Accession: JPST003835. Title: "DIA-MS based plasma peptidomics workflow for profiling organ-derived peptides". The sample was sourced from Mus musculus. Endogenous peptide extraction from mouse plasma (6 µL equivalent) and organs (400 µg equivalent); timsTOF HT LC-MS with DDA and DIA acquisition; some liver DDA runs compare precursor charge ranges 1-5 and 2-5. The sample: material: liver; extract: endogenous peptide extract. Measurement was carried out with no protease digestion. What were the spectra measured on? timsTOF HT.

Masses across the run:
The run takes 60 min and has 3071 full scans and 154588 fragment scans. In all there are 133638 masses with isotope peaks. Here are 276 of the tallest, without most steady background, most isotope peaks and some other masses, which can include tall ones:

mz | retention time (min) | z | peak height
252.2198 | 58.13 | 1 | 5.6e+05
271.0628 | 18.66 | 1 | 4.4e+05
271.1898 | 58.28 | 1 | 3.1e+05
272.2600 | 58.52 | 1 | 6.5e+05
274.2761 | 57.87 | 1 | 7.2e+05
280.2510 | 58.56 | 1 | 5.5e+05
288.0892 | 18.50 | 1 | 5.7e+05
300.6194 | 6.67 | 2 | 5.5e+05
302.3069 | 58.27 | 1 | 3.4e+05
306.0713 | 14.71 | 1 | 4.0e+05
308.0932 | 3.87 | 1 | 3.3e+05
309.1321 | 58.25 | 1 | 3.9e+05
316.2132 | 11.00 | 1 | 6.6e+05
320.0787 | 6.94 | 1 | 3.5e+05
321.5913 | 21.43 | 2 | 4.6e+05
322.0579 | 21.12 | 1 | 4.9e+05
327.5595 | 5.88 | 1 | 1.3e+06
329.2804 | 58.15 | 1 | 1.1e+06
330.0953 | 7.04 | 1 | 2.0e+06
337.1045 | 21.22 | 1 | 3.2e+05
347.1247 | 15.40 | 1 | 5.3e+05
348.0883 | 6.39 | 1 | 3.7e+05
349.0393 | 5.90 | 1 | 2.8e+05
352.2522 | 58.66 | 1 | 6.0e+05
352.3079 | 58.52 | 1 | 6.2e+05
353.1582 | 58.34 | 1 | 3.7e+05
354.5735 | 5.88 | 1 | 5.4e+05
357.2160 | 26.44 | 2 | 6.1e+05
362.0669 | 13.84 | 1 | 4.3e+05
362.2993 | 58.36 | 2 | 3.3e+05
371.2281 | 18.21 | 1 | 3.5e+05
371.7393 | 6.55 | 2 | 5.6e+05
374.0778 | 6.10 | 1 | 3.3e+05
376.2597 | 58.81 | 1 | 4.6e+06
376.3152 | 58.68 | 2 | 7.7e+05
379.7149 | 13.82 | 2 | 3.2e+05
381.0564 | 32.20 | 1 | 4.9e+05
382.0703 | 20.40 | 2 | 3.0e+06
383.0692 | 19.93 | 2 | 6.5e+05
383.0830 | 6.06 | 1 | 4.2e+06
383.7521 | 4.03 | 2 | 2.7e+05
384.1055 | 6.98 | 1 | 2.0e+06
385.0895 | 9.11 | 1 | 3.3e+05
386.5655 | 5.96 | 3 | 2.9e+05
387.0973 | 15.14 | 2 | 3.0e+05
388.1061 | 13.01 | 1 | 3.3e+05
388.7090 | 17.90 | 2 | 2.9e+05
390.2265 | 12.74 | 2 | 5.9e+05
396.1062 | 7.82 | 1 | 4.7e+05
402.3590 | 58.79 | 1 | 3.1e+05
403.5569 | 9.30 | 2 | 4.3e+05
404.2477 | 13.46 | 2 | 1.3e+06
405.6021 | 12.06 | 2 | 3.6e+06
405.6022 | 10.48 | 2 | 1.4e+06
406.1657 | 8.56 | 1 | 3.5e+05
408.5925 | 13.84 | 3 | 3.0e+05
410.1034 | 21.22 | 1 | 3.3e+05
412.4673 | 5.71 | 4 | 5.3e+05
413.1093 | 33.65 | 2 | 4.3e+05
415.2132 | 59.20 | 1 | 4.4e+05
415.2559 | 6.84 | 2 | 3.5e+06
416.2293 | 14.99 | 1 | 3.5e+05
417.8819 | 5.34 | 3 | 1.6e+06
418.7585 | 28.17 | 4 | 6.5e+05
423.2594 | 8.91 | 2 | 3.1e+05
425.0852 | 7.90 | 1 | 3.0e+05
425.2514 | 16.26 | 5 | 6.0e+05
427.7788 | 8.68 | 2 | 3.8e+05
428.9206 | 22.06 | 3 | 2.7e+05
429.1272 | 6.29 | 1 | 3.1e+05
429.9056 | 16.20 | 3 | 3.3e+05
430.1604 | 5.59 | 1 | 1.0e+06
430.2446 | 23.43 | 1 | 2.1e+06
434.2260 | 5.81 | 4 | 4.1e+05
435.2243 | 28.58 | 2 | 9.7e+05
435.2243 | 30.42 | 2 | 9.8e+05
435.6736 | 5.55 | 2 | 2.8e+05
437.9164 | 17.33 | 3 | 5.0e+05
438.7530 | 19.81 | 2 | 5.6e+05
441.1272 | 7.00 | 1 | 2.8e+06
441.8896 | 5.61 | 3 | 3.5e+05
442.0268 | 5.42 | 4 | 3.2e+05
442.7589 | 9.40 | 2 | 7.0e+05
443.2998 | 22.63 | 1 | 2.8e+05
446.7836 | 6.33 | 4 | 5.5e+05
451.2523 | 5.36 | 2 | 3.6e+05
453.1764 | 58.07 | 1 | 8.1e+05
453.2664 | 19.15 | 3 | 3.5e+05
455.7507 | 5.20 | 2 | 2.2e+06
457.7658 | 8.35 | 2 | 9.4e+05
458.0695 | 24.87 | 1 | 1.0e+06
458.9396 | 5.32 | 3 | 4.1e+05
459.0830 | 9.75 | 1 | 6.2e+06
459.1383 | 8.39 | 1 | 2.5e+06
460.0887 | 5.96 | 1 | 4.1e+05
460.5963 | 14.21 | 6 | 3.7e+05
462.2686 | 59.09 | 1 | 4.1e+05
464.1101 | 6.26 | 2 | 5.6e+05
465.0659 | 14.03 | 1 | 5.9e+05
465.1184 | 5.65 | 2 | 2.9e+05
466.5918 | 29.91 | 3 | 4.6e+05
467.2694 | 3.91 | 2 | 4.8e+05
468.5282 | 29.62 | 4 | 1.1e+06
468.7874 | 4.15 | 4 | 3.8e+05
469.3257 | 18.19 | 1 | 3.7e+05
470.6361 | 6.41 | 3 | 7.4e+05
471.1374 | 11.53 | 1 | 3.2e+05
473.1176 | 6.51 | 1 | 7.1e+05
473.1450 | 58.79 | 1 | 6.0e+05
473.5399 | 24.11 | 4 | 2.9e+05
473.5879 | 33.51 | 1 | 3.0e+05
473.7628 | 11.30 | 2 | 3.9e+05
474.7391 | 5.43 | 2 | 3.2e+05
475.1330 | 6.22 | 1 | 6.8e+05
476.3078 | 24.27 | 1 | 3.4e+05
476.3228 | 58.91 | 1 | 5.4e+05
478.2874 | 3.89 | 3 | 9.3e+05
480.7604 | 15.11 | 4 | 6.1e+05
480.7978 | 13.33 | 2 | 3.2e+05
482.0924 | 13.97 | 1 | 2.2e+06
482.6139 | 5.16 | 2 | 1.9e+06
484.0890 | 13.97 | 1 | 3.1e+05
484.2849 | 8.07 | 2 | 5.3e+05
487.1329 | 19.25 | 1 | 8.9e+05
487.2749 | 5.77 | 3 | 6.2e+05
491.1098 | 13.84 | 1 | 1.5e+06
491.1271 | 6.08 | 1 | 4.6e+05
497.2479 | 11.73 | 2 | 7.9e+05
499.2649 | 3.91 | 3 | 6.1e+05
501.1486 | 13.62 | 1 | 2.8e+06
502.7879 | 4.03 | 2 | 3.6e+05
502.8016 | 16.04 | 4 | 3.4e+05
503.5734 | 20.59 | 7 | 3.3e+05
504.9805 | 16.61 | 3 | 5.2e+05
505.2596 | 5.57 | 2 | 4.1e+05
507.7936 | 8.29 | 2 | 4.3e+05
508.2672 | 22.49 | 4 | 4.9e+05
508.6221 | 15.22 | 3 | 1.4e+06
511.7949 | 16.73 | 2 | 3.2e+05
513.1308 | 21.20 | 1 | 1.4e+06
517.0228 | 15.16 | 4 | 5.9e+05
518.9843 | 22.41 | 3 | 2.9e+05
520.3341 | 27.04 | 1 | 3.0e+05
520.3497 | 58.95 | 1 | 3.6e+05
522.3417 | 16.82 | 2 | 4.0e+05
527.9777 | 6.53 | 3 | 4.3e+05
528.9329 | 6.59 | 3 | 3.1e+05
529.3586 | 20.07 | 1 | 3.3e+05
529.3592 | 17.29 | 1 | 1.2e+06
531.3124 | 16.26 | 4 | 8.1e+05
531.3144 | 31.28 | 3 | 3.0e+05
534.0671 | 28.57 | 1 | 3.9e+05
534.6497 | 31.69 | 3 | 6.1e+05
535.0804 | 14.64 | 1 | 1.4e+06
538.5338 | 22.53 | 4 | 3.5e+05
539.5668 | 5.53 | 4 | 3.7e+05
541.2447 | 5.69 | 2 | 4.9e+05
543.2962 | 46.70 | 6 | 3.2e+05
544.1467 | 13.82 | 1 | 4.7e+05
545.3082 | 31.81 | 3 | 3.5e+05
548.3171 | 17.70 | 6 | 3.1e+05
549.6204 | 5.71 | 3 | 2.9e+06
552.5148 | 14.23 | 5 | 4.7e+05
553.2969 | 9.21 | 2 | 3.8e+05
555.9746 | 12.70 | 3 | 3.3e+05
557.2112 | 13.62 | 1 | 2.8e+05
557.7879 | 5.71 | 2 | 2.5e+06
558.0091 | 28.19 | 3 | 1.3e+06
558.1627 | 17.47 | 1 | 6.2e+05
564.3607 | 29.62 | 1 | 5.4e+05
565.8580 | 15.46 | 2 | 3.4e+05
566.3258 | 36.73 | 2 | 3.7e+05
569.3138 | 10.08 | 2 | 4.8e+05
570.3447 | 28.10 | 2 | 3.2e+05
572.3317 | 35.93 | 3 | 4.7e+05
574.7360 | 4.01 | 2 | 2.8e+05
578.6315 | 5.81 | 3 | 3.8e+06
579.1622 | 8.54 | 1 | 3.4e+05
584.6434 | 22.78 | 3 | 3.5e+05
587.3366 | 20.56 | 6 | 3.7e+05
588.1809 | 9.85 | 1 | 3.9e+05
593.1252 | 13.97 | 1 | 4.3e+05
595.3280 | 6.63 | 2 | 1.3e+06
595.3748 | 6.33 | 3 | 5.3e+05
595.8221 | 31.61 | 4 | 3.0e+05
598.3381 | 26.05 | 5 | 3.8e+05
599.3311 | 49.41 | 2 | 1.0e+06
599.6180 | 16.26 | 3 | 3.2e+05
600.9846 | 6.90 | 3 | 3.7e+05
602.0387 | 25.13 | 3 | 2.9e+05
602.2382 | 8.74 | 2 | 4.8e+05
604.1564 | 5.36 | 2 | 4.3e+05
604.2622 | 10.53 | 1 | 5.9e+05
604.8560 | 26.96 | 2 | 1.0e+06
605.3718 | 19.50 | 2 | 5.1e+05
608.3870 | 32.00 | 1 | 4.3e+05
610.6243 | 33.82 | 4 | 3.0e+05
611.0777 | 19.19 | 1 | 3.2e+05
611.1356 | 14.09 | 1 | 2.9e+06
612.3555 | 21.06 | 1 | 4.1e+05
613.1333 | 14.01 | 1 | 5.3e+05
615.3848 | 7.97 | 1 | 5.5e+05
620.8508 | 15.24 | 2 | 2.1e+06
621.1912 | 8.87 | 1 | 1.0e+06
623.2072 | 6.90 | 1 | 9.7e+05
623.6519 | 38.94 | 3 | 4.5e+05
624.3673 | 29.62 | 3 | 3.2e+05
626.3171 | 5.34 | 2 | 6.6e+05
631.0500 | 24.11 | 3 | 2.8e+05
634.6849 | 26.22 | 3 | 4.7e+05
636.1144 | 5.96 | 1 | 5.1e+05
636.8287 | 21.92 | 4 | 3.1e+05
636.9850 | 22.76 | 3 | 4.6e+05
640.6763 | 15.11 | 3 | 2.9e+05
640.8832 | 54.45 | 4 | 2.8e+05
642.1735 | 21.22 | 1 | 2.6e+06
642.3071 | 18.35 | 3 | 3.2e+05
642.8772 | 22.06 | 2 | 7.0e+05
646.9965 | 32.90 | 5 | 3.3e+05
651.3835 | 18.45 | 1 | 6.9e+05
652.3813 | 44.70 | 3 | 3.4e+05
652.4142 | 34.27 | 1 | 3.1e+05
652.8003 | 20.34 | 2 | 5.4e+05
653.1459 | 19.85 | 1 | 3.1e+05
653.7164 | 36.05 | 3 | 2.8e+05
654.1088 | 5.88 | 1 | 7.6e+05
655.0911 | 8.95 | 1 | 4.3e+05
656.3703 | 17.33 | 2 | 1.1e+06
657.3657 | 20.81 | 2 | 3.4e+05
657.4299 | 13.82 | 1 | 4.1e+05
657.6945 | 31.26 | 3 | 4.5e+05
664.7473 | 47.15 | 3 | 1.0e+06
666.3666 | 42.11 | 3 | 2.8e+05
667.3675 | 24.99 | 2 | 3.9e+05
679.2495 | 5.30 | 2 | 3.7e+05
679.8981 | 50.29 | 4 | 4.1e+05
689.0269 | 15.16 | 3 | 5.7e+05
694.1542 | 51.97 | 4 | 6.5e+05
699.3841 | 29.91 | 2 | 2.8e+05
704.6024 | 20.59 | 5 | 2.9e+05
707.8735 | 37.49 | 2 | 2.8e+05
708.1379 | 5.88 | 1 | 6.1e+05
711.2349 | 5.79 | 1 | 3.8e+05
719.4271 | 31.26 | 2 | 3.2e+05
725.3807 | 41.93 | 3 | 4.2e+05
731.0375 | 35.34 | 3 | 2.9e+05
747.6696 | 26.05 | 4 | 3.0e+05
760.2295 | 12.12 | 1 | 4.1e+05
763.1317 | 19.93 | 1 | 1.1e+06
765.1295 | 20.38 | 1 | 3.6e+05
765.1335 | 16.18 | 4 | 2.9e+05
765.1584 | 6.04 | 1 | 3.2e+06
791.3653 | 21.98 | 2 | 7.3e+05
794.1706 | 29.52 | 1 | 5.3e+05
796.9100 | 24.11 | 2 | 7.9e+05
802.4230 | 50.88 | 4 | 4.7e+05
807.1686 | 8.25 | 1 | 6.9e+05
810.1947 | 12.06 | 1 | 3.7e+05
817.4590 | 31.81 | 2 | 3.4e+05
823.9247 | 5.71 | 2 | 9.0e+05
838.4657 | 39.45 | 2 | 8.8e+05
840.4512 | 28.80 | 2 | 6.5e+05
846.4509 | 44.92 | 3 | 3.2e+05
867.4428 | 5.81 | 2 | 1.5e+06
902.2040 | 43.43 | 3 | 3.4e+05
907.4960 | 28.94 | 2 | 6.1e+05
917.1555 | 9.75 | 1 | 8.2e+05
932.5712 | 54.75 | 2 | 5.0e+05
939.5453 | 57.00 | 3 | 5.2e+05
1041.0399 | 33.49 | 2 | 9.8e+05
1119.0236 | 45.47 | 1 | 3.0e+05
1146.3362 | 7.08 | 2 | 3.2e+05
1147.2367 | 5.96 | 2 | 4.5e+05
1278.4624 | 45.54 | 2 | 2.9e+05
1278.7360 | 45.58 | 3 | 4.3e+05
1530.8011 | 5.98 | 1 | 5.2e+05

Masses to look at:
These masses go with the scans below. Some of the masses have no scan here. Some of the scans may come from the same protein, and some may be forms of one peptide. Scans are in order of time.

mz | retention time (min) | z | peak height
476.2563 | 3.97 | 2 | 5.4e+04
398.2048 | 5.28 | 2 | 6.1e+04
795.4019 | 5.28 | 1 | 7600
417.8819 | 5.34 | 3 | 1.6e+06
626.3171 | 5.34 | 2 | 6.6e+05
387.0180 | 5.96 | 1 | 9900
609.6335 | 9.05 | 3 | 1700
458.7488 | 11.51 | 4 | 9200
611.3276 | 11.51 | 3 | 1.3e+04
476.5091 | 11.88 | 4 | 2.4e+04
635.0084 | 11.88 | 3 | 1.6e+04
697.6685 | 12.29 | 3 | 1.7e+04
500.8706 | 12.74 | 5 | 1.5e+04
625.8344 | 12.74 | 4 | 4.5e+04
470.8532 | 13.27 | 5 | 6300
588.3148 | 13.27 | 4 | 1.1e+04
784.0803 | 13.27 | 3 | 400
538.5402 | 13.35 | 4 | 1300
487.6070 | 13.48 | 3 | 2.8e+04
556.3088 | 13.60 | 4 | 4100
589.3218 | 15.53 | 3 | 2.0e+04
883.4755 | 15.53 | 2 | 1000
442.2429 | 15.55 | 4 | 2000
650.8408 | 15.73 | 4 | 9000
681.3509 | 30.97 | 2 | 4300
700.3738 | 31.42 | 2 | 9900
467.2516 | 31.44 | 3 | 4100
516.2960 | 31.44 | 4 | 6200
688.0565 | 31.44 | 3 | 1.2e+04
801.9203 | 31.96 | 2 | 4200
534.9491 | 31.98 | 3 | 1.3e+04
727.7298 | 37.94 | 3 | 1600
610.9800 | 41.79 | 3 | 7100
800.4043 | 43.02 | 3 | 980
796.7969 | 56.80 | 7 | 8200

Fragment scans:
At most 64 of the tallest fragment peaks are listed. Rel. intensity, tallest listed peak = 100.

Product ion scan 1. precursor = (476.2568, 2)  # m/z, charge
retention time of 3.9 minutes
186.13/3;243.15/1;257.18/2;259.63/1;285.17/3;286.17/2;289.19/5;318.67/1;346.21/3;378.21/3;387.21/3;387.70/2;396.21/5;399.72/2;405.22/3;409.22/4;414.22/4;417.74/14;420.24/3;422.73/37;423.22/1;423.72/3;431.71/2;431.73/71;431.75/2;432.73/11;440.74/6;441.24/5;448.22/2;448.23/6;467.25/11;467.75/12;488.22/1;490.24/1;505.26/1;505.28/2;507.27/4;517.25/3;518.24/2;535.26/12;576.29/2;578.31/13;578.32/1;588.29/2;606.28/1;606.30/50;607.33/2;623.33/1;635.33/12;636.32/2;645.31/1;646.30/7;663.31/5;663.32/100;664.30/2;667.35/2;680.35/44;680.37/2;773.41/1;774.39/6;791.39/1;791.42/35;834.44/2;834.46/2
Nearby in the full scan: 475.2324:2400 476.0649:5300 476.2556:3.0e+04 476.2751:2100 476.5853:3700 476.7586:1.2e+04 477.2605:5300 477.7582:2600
Assignments:
* 289.19 = y3
* 346.21 = y4
* 667.35 = y7
* 285.17 = b2
* 448.23 = b3
* 535.26 = b4
* 606.30 = b5
* 663.32 = b6
* 791.42 = b7
* 396.21 = b7^2+
* 431.73 = b8^2+
* 517.25 = b4-18
* 518.24 = b4-17
* 588.29 = b5-18
* 645.31 = b6-18
* 646.30 = b6-17
* 773.41 = b7-18
* 774.39 = b7-17
* 387.21 = b7-18^2+
* 387.70 = b7-17^2+
* 422.73 = b8-18^2+
* 423.22 = b8-17^2+
* 257.18 = a2
* 420.24 = a3
* 507.27 = a4
* 578.31 = a5
* 635.33 = a6
* 467.25 = p-18^2+
* 467.75 = p-18^2+ isotope
Best candidate: RQYSAGKAA (prob. 99%)
Protein: Carbamoyl-phosphate synthase [ammonia], mitochondrial (Cps1, Q8C196)

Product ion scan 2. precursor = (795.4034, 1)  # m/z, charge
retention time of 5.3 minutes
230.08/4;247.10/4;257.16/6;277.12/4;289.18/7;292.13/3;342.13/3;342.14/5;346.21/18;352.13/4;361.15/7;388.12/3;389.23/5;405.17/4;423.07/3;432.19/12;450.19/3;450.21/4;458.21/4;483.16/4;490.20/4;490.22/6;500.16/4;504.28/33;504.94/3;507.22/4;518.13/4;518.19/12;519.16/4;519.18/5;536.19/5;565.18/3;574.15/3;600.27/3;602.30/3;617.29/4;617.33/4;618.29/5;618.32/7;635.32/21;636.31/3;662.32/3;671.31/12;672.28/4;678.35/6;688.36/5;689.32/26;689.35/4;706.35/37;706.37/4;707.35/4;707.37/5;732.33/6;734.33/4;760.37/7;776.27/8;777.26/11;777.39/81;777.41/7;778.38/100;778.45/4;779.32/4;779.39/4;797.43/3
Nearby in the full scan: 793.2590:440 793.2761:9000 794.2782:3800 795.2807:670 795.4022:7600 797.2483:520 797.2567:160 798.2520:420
Compared with scan 1, the neutral mass is about 156.10 Da lighter. Shared peaks include that scan's y3 and y4. Shifted by that mass: that scan's b3 to 292.13 (b2 here), b5 to 450.19 (b4 here), b6 to 507.22 (b5 here), b7 to 635.32 (b6 here).
Assignments:
* 289.18 = y3
* 346.21 = y4
* 504.28 = y6
* 292.13 = b2
* 450.19 = b4
* 507.22 = b5
* 635.32 = b6
* 706.35 = b7
* 432.19 = b4-18
* 490.20 = b5-17
* 618.29 = b6-17
* 689.32 = b7-17
* 777.39 = p-18
* 778.38 = p-17
* 257.16 = int AGK
Best candidate: QYSAGKAA (prob. 99%)
Protein: Carbamoyl-phosphate synthase [ammonia], mitochondrial (Cps1, Q8C196)

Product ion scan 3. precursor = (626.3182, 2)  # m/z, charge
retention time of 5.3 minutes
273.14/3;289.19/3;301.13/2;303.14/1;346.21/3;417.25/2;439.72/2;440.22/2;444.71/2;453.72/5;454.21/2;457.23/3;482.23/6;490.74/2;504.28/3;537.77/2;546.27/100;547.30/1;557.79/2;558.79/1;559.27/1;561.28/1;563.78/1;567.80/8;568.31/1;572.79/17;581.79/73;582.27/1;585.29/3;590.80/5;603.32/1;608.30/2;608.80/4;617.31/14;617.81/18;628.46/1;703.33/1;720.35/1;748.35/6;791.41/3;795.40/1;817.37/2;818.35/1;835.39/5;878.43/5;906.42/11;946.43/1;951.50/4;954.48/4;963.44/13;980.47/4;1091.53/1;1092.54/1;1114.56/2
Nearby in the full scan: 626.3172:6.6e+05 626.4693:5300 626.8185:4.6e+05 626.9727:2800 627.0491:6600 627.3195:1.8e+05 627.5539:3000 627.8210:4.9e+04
Compared with scan 1, the neutral mass is about 300.12 Da heavier. The peaks in common include scan 1's y3 and y4. Moved by the same mass: scan 1's b2 to 585.29 (b4 here), b3 to 748.35 (b5 here), b4 to 835.39 (b6 here), b5 to 906.42 (b7 here), b6 to 963.44 (b8 here).
Assignments:
* 289.19 = y3
* 346.21 = y4
* 417.25 = y5
* 504.28 = y6
* 795.40 = y8
* 951.50 = y9
* 1114.56 = y10
* 557.79 = y10^2+
* 301.13 = b2
* 457.23 = b3
* 585.29 = b4
* 748.35 = b5
* 835.39 = b6
* 906.42 = b7
* 453.72 = b7^2+
* 963.44 = b8
* 482.23 = b8^2+
* 1091.53 = b9
* 546.27 = b9^2+
* 581.79 = b10^2+
* 817.37 = b6-18
* 444.71 = b7-18^2+
* 946.43 = b8-17
* 537.77 = b9-17^2+
* 572.79 = b10-18^2+
* 273.14 = a2
* 878.43 = a7
* 617.31 = p-18^2+
* 617.81 = p-17^2+
* 1092.54 = b9 isotope
Best candidate: HYRQYSAGKAA (prob. 99%)
Protein: Carbamoyl-phosphate synthase [ammonia], mitochondrial (Cps1, Q8C196)

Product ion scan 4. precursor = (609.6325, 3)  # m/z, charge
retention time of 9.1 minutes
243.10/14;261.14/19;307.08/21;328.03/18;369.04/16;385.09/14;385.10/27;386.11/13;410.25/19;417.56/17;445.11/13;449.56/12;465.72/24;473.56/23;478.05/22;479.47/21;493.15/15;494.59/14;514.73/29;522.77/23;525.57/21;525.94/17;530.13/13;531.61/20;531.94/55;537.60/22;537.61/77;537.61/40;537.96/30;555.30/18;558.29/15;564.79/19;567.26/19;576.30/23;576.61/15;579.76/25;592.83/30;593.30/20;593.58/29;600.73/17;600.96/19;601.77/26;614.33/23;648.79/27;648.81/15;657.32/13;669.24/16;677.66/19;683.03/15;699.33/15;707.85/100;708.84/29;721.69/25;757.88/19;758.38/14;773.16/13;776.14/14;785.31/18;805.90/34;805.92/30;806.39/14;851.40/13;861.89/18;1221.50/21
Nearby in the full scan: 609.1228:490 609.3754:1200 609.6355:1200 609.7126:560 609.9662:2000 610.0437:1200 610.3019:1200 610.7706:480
Assignments:
* 564.79 = y10^2+
* 593.30 = y11^2+
* 657.32 = y12^2+
* 707.85 = y13^2+
* 805.90 = y15^2+
* 537.61 = y15^3+
* 699.33 = b7
* 648.81 = y12-17^2+
Best candidate: TDPVTQGNQMNGSPKPR (prob. 90%)
Protein: Sphingosine-1-phosphate lyase 1 (Sgpl1, Q8R0X7)

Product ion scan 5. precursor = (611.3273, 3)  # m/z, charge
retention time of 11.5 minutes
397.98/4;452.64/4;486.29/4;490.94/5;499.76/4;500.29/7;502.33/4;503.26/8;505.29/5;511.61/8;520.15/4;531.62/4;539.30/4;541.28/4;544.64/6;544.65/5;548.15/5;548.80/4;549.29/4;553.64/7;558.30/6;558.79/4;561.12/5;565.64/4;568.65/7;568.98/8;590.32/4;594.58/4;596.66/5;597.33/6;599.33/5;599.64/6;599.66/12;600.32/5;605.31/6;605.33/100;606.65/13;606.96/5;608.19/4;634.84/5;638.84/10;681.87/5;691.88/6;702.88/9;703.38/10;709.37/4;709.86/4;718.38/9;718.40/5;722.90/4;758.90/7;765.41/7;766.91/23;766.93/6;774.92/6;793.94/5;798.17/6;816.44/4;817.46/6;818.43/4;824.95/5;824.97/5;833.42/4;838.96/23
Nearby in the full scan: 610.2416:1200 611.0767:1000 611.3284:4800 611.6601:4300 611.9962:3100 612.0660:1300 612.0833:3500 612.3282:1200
Assignments:
* 503.26 = y4
* 718.38 = y6
* 833.42 = y7
* 638.84 = y11^2+
* 702.88 = y12^2+
* 766.91 = y13^2+
* 816.44 = y14^2+
* 544.64 = y14^3+
* 500.29 = b9^2+
* 765.41 = b14^2+
* 838.96 = b15^2+
* 548.80 = b10-18^2+
* 549.29 = b10-17^2+
* 605.33 = p-18^3+
* 703.38 = y12^2+ isotope
Best candidate: EAVQKSRTVDSKSLFH (prob. 99%)
Protein: Carbamoyl-phosphate synthase [ammonia], mitochondrial (Cps1, Q8C196)

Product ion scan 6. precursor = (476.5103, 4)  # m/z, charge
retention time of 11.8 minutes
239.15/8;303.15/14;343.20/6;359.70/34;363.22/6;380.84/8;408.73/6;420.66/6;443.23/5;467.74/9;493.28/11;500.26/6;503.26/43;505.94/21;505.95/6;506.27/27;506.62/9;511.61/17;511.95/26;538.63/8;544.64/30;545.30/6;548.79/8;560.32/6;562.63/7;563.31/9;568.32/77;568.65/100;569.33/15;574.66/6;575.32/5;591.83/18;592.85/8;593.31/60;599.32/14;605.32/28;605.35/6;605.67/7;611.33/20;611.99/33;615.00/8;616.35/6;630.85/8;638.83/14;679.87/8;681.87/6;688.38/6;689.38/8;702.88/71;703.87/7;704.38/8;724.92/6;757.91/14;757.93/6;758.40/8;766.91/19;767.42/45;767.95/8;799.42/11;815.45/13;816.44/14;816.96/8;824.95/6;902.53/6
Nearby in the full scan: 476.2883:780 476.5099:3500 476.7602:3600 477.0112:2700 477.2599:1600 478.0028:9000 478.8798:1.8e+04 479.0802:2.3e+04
Against scan 5, the neutral mass is about 71.05 Da heavier. Recurring here: that scan's y4, y11^2+, y12^2+, y13^2+, y14^2+ and y14^3+.
Assignments:
* 303.15 = y2
* 503.26 = y4
* 359.70 = y6^2+
* 638.83 = y11^2+
* 702.88 = y12^2+
* 766.91 = y13^2+
* 511.61 = y13^3+
* 816.44 = y14^2+
* 544.64 = y14^3+
* 568.32 = y15^3+
* 611.33 = y16^3+
* 593.31 = b11^2+
* 757.91 = y13-18^2+
* 758.40 = y13-17^2+
* 511.95 = y13^3+ isotope
* 568.65 = y15^3+ isotope
Best candidate: AEAVQKSRTVDSKSLFH (prob. 99%)
Protein: Carbamoyl-phosphate synthase [ammonia], mitochondrial (Cps1, Q8C196)

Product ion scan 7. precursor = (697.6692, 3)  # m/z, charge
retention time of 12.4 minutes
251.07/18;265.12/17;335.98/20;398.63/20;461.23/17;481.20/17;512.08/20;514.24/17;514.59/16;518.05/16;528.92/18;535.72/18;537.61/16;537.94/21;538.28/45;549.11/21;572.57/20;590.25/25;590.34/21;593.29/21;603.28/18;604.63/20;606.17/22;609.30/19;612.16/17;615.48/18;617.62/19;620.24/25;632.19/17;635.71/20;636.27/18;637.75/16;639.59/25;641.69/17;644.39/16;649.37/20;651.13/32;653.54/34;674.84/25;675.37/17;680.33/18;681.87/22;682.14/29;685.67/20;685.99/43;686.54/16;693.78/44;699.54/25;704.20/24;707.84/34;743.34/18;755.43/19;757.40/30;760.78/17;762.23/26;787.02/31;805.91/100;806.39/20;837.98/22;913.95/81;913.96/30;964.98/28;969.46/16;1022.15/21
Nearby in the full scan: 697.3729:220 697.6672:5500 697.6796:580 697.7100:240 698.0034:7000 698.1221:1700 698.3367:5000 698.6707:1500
Compared with scan 4, this peptide measures about 264.11 Da heavier. Shared peaks include scan 4's y11^2+, y13^2+ and y15^2+.
Assignments:
* 593.29 = y11^2+
* 707.84 = y13^2+
* 805.91 = y15^2+
* 913.95 = y17^2+
* 265.12 = b2
* 481.20 = b4
Best candidate: YTTDPVTQGNQMNGSPKPR (prob. 60%)
Protein: Sphingosine-1-phosphate lyase 1 (Sgpl1, Q8R0X7), if the peptide is right

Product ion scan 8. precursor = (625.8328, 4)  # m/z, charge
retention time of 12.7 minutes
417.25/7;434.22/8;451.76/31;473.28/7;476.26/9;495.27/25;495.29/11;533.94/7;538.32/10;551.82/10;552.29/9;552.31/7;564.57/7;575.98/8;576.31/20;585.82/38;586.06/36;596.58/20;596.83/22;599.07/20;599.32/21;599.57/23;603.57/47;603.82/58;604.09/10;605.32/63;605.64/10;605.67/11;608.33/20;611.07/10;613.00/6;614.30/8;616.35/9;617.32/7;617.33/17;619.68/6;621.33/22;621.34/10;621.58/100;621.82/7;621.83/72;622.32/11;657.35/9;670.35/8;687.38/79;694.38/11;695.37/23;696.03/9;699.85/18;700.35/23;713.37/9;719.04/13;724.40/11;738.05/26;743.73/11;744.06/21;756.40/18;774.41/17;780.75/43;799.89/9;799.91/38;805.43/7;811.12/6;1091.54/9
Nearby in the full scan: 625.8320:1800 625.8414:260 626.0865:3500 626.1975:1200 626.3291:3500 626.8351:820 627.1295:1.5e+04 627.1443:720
Assignments:
* 417.25 = y5
* 476.26 = y9^2+
* 699.85 = y12^2+
* 756.40 = y13^2+
* 799.91 = y14^2+
* 576.31 = y15^3+
* 605.32 = y16^3+
* 687.38 = b6
* 774.41 = b7
* 451.76 = b8^2+
* 495.27 = b9^2+
* 551.82 = b10^2+
* 695.37 = b17^3+
* 719.04 = b18^3+
* 738.05 = b19^3+
* 780.75 = b20^3+
* 617.32 = y11-18^2+
* 670.35 = b6-17
* 616.35 = b11-18^2+
* 621.33 = p-18^4+
* 621.58 = p-17^4+
* 621.83 = p-17^4+ isotope
* 700.35 = y12^2+ isotope
Best candidate: KSRTVDSKSLFHYRQYSAGKAA (prob. 99%)
Protein: Carbamoyl-phosphate synthase [ammonia], mitochondrial (Cps1, Q8C196)

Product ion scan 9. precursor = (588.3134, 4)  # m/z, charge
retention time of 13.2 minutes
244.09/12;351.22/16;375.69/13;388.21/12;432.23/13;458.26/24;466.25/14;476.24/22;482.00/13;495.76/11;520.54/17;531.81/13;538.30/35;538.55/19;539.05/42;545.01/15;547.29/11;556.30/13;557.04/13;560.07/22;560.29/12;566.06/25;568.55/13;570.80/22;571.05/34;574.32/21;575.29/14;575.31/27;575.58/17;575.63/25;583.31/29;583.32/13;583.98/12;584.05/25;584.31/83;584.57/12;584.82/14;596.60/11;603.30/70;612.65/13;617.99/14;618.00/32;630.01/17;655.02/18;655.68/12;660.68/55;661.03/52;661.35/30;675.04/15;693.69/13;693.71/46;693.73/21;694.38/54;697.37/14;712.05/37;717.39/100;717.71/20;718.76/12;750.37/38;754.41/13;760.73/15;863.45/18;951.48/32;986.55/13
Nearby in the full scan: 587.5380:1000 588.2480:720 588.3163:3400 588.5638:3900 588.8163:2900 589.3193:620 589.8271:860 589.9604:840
Relative to scan 6, the neutral mass is about 447.21 Da heavier. Moved by the same mass, divided by the ion's charge: scan 6's y2 to 750.37 (y5 here), y6^2+ to 583.31 (y9^2+ here), y13^3+ to 660.68 (y16^3+ here), y14^3+ to 693.71 (y17^3+ here), y15^3+ to 717.39 (y18^3+ here).
Assignments:
* 466.25 = y3
* 603.30 = y4
* 750.37 = y5
* 375.69 = y5^2+
* 863.45 = y6
* 432.23 = y6^2+
* 583.31 = y9^2+
* 575.29 = y14^3+
* 617.99 = y15^3+
* 660.68 = y16^3+
* 693.71 = y17^3+
* 520.54 = y17^4+
* 717.39 = y18^3+
* 538.30 = y18^4+
* 584.31 = b11-18^2+
* 584.05 = p-17^4+
* 538.55 = y18^4+ isotope
* 575.63 = y14^3+ isotope
Best candidate: AEAVQKSRTVDSKSLFHYRQ (prob. 99%)
Protein: Carbamoyl-phosphate synthase [ammonia], mitochondrial (Cps1, Q8C196)

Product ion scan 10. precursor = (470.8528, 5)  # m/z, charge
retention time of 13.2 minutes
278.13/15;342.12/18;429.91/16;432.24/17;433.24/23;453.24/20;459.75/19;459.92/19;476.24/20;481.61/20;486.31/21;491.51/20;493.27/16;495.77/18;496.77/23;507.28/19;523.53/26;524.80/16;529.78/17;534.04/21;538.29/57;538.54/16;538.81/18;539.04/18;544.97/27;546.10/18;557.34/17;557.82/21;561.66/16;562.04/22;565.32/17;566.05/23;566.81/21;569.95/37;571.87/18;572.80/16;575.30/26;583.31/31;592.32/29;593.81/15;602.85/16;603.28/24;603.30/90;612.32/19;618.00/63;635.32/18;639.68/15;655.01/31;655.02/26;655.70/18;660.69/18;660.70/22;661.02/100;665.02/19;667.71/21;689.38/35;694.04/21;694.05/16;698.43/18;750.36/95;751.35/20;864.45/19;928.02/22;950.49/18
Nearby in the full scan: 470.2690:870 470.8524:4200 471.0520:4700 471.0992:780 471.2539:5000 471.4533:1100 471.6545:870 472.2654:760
Same neutral mass as scan 9, in a different charge state and at about the same time. The peaks in common include that scan's y4, y6^2+, y9^2+, y14^3+, y15^3+ and y16^3+.
Assignments:
* 603.30 = y4
* 432.24 = y6^2+
* 950.49 = y7
* 583.31 = y9^2+
* 575.30 = y14^3+
* 618.00 = y15^3+
* 660.69 = y16^3+
Best candidate: AEAVQKSRTVDSKSLFHYRQ (prob. 90%)
Protein: Carbamoyl-phosphate synthase [ammonia], mitochondrial (Cps1, Q8C196)

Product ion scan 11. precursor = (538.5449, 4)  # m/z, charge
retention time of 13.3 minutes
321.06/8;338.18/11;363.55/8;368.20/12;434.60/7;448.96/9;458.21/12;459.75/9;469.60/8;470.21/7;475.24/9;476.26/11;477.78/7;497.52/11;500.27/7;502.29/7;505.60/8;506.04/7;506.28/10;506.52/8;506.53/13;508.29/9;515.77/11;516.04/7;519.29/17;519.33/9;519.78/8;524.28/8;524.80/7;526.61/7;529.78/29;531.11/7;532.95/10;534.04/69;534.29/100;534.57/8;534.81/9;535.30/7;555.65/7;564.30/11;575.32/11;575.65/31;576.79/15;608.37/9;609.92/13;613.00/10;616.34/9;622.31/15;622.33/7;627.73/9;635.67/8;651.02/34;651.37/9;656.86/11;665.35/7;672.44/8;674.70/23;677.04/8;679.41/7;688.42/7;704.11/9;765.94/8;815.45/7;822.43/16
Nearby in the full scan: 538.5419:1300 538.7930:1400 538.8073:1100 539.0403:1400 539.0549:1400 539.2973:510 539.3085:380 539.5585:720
Assignments:
* 338.18 = y2
* 475.24 = y3
* 622.31 = y4
* 368.20 = y5^2+
* 822.43 = y6
* 519.29 = y8^2+
* 576.79 = y9^2+
* 575.32 = y14^3+
* 651.02 = y16^3+
* 674.70 = y17^3+
* 506.28 = y17^4+
* 665.35 = b12^2+
* 458.21 = y3-17
* 534.04 = p-18^4+
* 534.29 = p-17^4+
* 506.52 = y17^4+ isotope
Best candidate: EAVQKSRTVDSKSLFHYR (prob. 90%)
Protein: Carbamoyl-phosphate synthase [ammonia], mitochondrial (Cps1, Q8C196)

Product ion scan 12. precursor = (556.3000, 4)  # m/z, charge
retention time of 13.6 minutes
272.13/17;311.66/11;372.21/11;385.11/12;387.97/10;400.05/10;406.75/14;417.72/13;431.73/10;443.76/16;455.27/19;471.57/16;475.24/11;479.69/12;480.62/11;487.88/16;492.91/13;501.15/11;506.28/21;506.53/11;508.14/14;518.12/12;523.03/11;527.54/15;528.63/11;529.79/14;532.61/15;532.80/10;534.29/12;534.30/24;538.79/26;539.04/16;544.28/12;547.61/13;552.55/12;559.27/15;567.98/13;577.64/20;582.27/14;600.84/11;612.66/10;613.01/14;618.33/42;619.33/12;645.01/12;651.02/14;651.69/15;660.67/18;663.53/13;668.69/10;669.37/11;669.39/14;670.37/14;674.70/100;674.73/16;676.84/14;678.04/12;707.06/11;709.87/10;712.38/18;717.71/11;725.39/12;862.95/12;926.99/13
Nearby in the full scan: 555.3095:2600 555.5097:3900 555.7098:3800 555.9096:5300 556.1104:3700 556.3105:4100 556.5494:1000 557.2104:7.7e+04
Against scan 11, the neutral mass is about 71.02 Da heavier. Recurring here: scan 11's y3, y16^3+ and y17^3+.
Assignments:
* 475.24 = y3
* 311.66 = y4^2+
* 676.84 = y11^2+
* 532.61 = y13^3+
* 651.02 = y16^3+
* 674.70 = y17^3+
* 717.71 = y18^3+
* 272.13 = b3
* 534.29 = b15^3+
Best candidate: AEAVQKSRTVDSKSLFHYR (prob. 90%)
Protein: Carbamoyl-phosphate synthase [ammonia], mitochondrial (Cps1, Q8C196)

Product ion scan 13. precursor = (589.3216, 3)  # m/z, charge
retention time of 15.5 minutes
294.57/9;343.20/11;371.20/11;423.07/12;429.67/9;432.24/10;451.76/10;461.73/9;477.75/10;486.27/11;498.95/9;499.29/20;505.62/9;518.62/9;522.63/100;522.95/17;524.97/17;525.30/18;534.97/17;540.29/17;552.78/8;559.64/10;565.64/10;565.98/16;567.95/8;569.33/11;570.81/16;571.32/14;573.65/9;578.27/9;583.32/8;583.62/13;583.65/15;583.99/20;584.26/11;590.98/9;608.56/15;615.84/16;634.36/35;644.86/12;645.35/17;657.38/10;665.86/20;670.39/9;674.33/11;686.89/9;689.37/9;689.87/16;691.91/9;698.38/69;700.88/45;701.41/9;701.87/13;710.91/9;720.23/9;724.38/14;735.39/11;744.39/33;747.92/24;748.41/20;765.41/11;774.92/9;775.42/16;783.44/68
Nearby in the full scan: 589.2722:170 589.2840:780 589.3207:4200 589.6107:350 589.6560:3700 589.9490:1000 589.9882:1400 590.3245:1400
Relative to scan 6, this peptide measures about 137.07 Da lighter. Shifted by that mass, divided by the ion's charge: that scan's y12^2+ to 634.36 (y11^2+ here), y13^2+ to 698.38 (y12^2+ here), y14^2+ to 747.92 (y13^2+ here), y14^3+ to 498.95 (y13^3+ here), y15^3+ to 522.63 (y14^3+ here).
Assignments:
* 634.36 = y11^2+
* 698.38 = y12^2+
* 747.92 = y13^2+
* 498.95 = y13^3+
* 783.44 = y14^2+
* 522.63 = y14^3+
* 565.64 = y15^3+
* 486.27 = b9^2+
* 700.88 = b13^2+
* 744.39 = b14^2+
* 689.37 = y12-18^2+
* 689.87 = y12-17^2+
* 774.92 = y14-17^2+
* 477.75 = b9-17^2+
* 735.39 = b14-18^2+
* 583.32 = p-18^3+
* 583.65 = p-17^3+
* 565.98 = y15^3+ isotope
* 583.99 = p-17^3+ isotope
* 775.42 = y14-17^2+ isotope
Best candidate: AEAVQKSRTVDSKSLF (prob. 90%)
Protein: Carbamoyl-phosphate synthase [ammonia], mitochondrial (Cps1, Q8C196)

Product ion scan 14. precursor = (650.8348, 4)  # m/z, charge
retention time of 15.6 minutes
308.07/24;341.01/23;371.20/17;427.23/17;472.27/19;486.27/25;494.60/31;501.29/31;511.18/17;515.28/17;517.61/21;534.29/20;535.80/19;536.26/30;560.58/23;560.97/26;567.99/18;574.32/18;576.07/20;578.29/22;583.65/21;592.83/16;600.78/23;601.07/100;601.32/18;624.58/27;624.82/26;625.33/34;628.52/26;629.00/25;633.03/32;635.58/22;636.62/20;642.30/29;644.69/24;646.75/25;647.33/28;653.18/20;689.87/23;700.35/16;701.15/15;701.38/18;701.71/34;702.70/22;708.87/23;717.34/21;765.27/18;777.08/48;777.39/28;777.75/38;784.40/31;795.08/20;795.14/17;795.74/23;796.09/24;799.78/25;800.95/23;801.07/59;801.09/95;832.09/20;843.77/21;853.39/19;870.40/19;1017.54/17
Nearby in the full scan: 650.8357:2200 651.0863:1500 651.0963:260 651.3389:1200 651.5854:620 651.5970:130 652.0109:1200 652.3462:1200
Relative to scan 12, this peptide measures about 378.14 Da heavier. The peaks in common include scan 12's b15^3+. Moved by the same mass, divided by the ion's charge: that scan's y3 to 853.39 (y6 here), y16^3+ to 777.08 (y19^3+ here), y18^3+ to 843.77 (y21^3+ here).
Assignments:
* 853.39 = y6
* 600.78 = y9^2+
* 701.38 = y17^3+
* 777.08 = y19^3+
* 843.77 = y21^3+
* 486.27 = b9^2+
* 535.80 = b10^2+
* 800.95 = b15^2+
* 534.29 = b15^3+
* 629.00 = b17^3+
* 427.23 = b8-17^2+
* 701.71 = y17^3+ isotope
Best candidate: AEAVQKSRTVDSKSLFHYRQYS (prob. 90%)
Protein: Carbamoyl-phosphate synthase [ammonia], mitochondrial (Cps1, Q8C196)

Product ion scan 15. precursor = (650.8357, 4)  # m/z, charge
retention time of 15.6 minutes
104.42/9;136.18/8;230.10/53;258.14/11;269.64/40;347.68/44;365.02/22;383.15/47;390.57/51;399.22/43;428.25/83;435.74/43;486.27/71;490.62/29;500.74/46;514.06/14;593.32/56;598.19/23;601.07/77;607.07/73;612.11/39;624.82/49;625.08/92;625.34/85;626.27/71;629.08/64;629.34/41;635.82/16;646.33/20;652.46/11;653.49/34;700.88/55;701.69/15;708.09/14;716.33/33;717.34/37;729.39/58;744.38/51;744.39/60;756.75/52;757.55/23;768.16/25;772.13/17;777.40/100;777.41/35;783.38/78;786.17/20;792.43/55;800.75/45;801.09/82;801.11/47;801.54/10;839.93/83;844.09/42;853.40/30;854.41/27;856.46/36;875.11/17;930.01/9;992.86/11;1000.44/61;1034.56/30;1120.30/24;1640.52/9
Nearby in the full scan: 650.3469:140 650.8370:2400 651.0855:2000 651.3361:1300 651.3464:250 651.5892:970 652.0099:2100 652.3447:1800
Against scan 9, this peptide measures about 250.09 Da heavier. Shifted by that mass, divided by the ion's charge: that scan's y3 to 716.33 (y5 here), y4 to 853.40 (y6 here), y5^2+ to 500.74 (y7^2+ here), y18^3+ to 800.75 (y20^3+ here).
Assignments:
* 716.33 = y5
* 853.40 = y6
* 500.74 = y7^2+
* 800.75 = y20^3+
* 435.74 = b8^2+
* 486.27 = b9^2+
* 593.32 = b11^2+
* 700.88 = b13^2+
* 744.39 = b14^2+
* 792.43 = b15-17^2+
* 646.33 = p-18^4+
Best candidate: AEAVQKSRTVDSKSLFHYRQYS (prob. 90%)
Protein: Carbamoyl-phosphate synthase [ammonia], mitochondrial (Cps1, Q8C196)

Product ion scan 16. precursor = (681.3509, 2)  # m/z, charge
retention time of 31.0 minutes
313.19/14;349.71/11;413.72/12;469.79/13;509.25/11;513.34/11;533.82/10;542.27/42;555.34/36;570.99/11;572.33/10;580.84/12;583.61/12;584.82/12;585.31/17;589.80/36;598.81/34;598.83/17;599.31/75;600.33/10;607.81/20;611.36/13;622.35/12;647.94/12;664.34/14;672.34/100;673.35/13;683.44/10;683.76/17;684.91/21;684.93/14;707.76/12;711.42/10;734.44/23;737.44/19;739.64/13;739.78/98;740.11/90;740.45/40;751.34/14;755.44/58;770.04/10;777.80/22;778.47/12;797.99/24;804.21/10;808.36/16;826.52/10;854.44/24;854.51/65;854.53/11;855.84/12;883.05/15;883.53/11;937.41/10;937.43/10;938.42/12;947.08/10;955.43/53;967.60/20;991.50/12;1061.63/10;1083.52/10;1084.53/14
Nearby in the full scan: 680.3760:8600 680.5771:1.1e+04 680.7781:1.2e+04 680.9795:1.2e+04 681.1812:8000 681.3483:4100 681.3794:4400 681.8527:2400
Assignments:
* 611.36 = y5
* 854.44 = y7
* 991.50 = y8
* 751.34 = b6
* 808.36 = b7
* 955.43 = b8
* 1083.52 = b9
* 542.27 = b9^2+
* 598.81 = b10^2+
* 607.81 = y10-18^2+
* 937.41 = b8-18
* 589.80 = b10-18^2+
* 672.34 = p-18^2+
* 938.42 = b8-18 isotope
* 1084.53 = b9 isotope
Best candidate: EQLHNEGFKLF (prob. 99%)
Protein: Carbamoyl-phosphate synthase [ammonia], mitochondrial (Cps1, Q8C196)

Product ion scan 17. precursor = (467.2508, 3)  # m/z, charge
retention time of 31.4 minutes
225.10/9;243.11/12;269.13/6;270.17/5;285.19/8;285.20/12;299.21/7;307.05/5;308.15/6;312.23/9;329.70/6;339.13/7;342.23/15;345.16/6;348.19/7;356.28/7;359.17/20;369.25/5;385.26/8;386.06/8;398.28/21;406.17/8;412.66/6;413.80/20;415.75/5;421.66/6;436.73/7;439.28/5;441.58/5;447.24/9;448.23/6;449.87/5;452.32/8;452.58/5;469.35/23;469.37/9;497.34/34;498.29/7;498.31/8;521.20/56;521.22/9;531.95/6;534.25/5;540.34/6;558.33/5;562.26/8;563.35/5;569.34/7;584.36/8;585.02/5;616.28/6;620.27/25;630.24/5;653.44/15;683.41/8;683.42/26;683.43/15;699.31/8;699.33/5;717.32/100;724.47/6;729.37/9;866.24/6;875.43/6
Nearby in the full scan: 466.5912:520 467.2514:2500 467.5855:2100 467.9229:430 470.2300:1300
Assignments:
* 243.11 = y2
* 406.17 = y3
* 521.20 = y4
* 620.27 = y5
* 717.32 = y6
* 359.17 = y6^2+
* 285.19 = b3
* 398.28 = b4
* 497.34 = b5
* 683.42 = b6
* 225.10 = y2-18
* 699.31 = y6-18
* 469.35 = a5
* 312.23 = int VLV
* 498.31 = int VLVW
Best candidate: GKVLVWPVDYSH (prob. 99%)
Protein: UDP-glucuronosyltransferase (Ugt2b36, Q3UEP4)

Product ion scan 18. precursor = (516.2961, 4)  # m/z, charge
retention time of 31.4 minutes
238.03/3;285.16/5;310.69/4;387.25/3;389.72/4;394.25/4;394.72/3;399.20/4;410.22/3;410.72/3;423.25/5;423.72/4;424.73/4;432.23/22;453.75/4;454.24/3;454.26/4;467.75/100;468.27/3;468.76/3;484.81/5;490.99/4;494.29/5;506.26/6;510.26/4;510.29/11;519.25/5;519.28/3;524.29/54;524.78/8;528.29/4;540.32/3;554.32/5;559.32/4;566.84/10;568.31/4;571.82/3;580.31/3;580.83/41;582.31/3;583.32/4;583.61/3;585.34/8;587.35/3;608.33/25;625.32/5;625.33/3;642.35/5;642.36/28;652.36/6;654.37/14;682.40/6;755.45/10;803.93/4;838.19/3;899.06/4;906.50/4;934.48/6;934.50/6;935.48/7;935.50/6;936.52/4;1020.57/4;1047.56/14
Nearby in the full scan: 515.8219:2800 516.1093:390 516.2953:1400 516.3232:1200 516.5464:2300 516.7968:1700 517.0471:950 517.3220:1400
Assignments:
* 585.34 = y5
* 642.36 = y6
* 755.45 = y7
* 494.29 = b4
* 608.33 = b5
* 432.23 = b8^2+
* 934.48 = b9
* 467.75 = b9^2+
* 1047.56 = b10
* 524.29 = b10^2+
* 580.83 = b11^2+
* 654.37 = b12^2+
* 568.31 = y5-17
* 625.33 = y6-17
* 394.72 = b7-18^2+
* 423.72 = b8-17^2+
* 571.82 = b11-18^2+
* 906.50 = a9
* 285.16 = int GQV
* 399.20 = int GQVN
Best candidate: SIRHNPTGAILFLGQVNKP (prob. 99%)
Protein: Glia-derived nexin (Serpine2, Q07235)

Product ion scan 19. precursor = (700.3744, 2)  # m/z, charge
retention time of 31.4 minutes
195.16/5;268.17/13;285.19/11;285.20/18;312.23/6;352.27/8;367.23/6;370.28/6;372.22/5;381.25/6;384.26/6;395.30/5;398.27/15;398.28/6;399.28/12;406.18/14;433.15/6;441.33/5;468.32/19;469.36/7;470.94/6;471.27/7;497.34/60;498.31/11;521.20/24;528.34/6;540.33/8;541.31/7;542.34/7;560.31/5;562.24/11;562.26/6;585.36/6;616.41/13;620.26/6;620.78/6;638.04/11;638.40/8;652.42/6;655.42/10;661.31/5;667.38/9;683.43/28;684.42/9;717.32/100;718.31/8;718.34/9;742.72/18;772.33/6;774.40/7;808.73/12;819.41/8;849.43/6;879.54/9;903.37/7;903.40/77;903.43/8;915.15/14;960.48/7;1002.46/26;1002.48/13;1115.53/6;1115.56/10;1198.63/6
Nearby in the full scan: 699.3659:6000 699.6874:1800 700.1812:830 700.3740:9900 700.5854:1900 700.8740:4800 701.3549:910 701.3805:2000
The same neutral mass as scan 17, at another charge and at about the same time. The peaks in common include scan 17's b3, b4, b5, b6, y3, y4, y5 and y6.
Assignments:
* 406.18 = y3
* 521.20 = y4
* 620.26 = y5
* 717.32 = y6
* 903.40 = y7
* 1002.46 = y8
* 1115.56 = y9
* 285.19 = b3
* 398.27 = b4
* 497.34 = b5
* 683.43 = b6
* 879.54 = b8
* 381.25 = b4-17
* 370.28 = a4
* 498.31 = int VLVW
Best candidate: GKVLVWPVDYSH (prob. 99%)
Protein: UDP-glucuronosyltransferase (Ugt2b36, Q3UEP4)

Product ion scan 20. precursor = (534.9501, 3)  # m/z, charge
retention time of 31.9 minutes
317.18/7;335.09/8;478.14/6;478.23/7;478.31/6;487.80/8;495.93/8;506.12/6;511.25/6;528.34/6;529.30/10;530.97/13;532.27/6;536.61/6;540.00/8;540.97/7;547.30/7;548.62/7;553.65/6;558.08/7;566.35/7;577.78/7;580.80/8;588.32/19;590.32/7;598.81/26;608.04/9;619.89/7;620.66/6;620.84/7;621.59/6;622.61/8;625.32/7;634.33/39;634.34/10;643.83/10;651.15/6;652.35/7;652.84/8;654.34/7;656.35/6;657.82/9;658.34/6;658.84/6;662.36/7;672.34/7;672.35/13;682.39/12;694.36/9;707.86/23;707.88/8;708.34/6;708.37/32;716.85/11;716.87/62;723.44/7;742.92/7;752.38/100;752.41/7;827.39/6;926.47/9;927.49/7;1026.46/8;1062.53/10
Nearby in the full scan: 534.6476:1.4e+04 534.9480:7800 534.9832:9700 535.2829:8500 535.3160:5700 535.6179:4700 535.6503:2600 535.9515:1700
Assignments:
* 478.31 = y4
* 682.39 = y6
* 1062.53 = y9
* 588.32 = y10^2+
* 652.35 = y11^2+
* 716.87 = y12^2+
* 752.38 = y13^2+
* 643.83 = y11-17^2+
* 707.86 = y12-18^2+
* 708.34 = y12-17^2+
* 708.37 = y12-18^2+ isotope
Best candidate: VAEQLHNEGFKLFA (prob. 99%)
Protein: Carbamoyl-phosphate synthase [ammonia], mitochondrial (Cps1, Q8C196)

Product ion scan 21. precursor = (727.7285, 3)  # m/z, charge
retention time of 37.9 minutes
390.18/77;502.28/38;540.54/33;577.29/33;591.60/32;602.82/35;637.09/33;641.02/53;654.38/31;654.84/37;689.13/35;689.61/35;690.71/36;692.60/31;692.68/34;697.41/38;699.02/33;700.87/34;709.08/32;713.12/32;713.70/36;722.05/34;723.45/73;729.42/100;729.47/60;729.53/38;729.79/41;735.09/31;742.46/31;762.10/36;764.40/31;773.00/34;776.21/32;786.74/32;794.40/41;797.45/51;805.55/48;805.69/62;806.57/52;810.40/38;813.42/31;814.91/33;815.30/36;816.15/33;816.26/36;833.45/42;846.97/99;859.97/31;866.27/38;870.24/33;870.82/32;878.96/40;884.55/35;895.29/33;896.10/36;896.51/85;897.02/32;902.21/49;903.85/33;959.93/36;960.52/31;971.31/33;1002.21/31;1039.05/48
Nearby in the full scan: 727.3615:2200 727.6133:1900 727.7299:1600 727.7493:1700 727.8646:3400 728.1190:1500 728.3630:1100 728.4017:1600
Assignments:
* 577.29 = y5
* 833.45 = y7
* 502.28 = y9^2+
* 846.97 = y15^2+
* 896.51 = y16^2+
* 960.52 = y17^2+
* 390.18 = b3
* 722.05 = p-17^3+
Best candidate: NFQVTKLFAEAVQKSRTVD (prob. 90%)
Protein: Carbamoyl-phosphate synthase [ammonia], mitochondrial (Cps1, Q8C196)

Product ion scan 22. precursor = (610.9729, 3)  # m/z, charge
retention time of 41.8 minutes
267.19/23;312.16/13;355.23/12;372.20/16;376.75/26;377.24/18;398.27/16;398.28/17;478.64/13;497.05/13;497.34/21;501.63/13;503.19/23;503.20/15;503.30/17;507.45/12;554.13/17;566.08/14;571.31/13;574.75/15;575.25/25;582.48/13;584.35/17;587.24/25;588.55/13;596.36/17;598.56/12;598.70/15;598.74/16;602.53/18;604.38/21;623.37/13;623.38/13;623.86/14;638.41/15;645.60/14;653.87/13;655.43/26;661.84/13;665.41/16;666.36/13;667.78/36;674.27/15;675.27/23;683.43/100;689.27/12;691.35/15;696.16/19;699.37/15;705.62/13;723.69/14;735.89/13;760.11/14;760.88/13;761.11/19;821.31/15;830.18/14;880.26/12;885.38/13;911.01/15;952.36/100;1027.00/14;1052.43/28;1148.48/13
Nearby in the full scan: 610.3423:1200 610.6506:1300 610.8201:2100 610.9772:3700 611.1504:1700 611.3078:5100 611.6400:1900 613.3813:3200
Compared with scan 19, the neutral mass is about 431.16 Da heavier. Shared peaks include that scan's b4, b5 and b6. Shifted by that mass: scan 19's y4 to 952.36 (y7 here), y6 to 1148.48 (y9 here).
Assignments:
* 587.24 = y4
* 674.27 = y5
* 952.36 = y7
* 1148.48 = y9
* 574.75 = y9^2+
* 667.78 = y10^2+
* 398.28 = b4
* 497.34 = b5
* 683.43 = b6
* 691.35 = b12^2+
* 665.41 = b6-18
* 655.43 = a6
* 503.19 = int DYSH
Best candidate: GKVLVWPVDYSHWMN (prob. 99%)
Protein: UDP-glucuronosyltransferase (Ugt2b36, Q3UEP4)

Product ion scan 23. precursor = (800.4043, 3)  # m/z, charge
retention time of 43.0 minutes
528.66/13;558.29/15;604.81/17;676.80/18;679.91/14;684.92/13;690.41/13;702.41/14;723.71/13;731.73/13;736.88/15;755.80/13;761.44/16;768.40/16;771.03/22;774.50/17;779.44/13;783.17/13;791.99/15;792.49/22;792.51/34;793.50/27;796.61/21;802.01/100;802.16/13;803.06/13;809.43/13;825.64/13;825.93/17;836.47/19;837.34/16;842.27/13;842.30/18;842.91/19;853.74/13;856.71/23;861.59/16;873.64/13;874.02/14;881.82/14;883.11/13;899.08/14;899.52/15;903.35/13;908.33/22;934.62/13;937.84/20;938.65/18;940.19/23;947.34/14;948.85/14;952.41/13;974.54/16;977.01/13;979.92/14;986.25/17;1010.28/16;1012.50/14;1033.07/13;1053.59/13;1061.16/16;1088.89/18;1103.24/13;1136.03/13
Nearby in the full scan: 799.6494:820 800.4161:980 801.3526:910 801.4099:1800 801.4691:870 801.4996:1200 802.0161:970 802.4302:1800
Assignments: nothing assigned
Best candidate: not identified

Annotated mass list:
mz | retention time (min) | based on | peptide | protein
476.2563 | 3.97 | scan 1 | RQYSAGKAA | Cps1
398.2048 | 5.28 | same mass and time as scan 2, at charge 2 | QYSAGKAA | Cps1
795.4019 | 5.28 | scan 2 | QYSAGKAA | Cps1
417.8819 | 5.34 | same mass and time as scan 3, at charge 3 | HYRQYSAGKAA | Cps1
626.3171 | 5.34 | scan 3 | HYRQYSAGKAA | Cps1
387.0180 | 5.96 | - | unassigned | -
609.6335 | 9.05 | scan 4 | TDPVTQGNQMNGSPKPR | Sgpl1
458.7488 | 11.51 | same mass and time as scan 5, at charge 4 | EAVQKSRTVDSKSLFH | Cps1
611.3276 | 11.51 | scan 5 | EAVQKSRTVDSKSLFH | Cps1
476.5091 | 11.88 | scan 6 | AEAVQKSRTVDSKSLFH | Cps1
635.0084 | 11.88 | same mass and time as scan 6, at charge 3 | AEAVQKSRTVDSKSLFH | Cps1
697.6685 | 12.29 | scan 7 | YTTDPVTQGNQMNGSPKPR (uncertain) | Sgpl1, if the peptide is right
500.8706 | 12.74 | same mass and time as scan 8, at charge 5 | KSRTVDSKSLFHYRQYSAGKAA | Cps1
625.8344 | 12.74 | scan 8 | KSRTVDSKSLFHYRQYSAGKAA | Cps1
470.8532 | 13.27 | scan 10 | AEAVQKSRTVDSKSLFHYRQ | Cps1
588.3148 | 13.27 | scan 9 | AEAVQKSRTVDSKSLFHYRQ | Cps1
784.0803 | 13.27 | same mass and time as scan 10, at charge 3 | AEAVQKSRTVDSKSLFHYRQ | Cps1
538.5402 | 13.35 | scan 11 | EAVQKSRTVDSKSLFHYR | Cps1
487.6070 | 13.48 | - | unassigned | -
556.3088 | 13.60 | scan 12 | AEAVQKSRTVDSKSLFHYR | Cps1
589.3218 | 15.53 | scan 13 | AEAVQKSRTVDSKSLF | Cps1
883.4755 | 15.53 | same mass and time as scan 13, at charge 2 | AEAVQKSRTVDSKSLF | Cps1
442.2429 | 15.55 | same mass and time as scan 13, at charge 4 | AEAVQKSRTVDSKSLF | Cps1
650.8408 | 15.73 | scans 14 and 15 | AEAVQKSRTVDSKSLFHYRQYS | Cps1
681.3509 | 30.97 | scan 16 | EQLHNEGFKLF | Cps1
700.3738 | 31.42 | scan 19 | GKVLVWPVDYSH | Ugt2b36
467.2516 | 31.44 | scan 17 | GKVLVWPVDYSH | Ugt2b36
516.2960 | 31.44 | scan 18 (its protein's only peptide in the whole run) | SIRHNPTGAILFLGQVNKP | Serpine2 (rests on one peptide)
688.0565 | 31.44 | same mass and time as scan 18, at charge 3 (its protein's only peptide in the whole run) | SIRHNPTGAILFLGQVNKP | Serpine2 (rests on one peptide)
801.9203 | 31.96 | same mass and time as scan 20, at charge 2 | VAEQLHNEGFKLFA | Cps1
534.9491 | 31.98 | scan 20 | VAEQLHNEGFKLFA | Cps1
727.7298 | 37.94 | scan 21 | NFQVTKLFAEAVQKSRTVD | Cps1
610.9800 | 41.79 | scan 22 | GKVLVWPVDYSHWMN | Ugt2b36
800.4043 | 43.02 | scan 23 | unassigned | -
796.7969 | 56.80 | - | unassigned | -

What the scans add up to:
- Scans 1, 2, 3, 5, 6, 8, 9, 10, 11, 12, 13, 14, 15, 16, 20 and 21: 14 peptides of Carbamoyl-phosphate synthase [ammonia], mitochondrial (Cps1, Q8C196). These scans cover residues 1377-1390 and 1466-1500 of its 1500 residues.
- Scans 17, 19 and 22: 2 peptides of UDP-glucuronosyltransferase (Ugt2b36, Q3UEP4). These scans cover residues 24-38 of its 530 residues.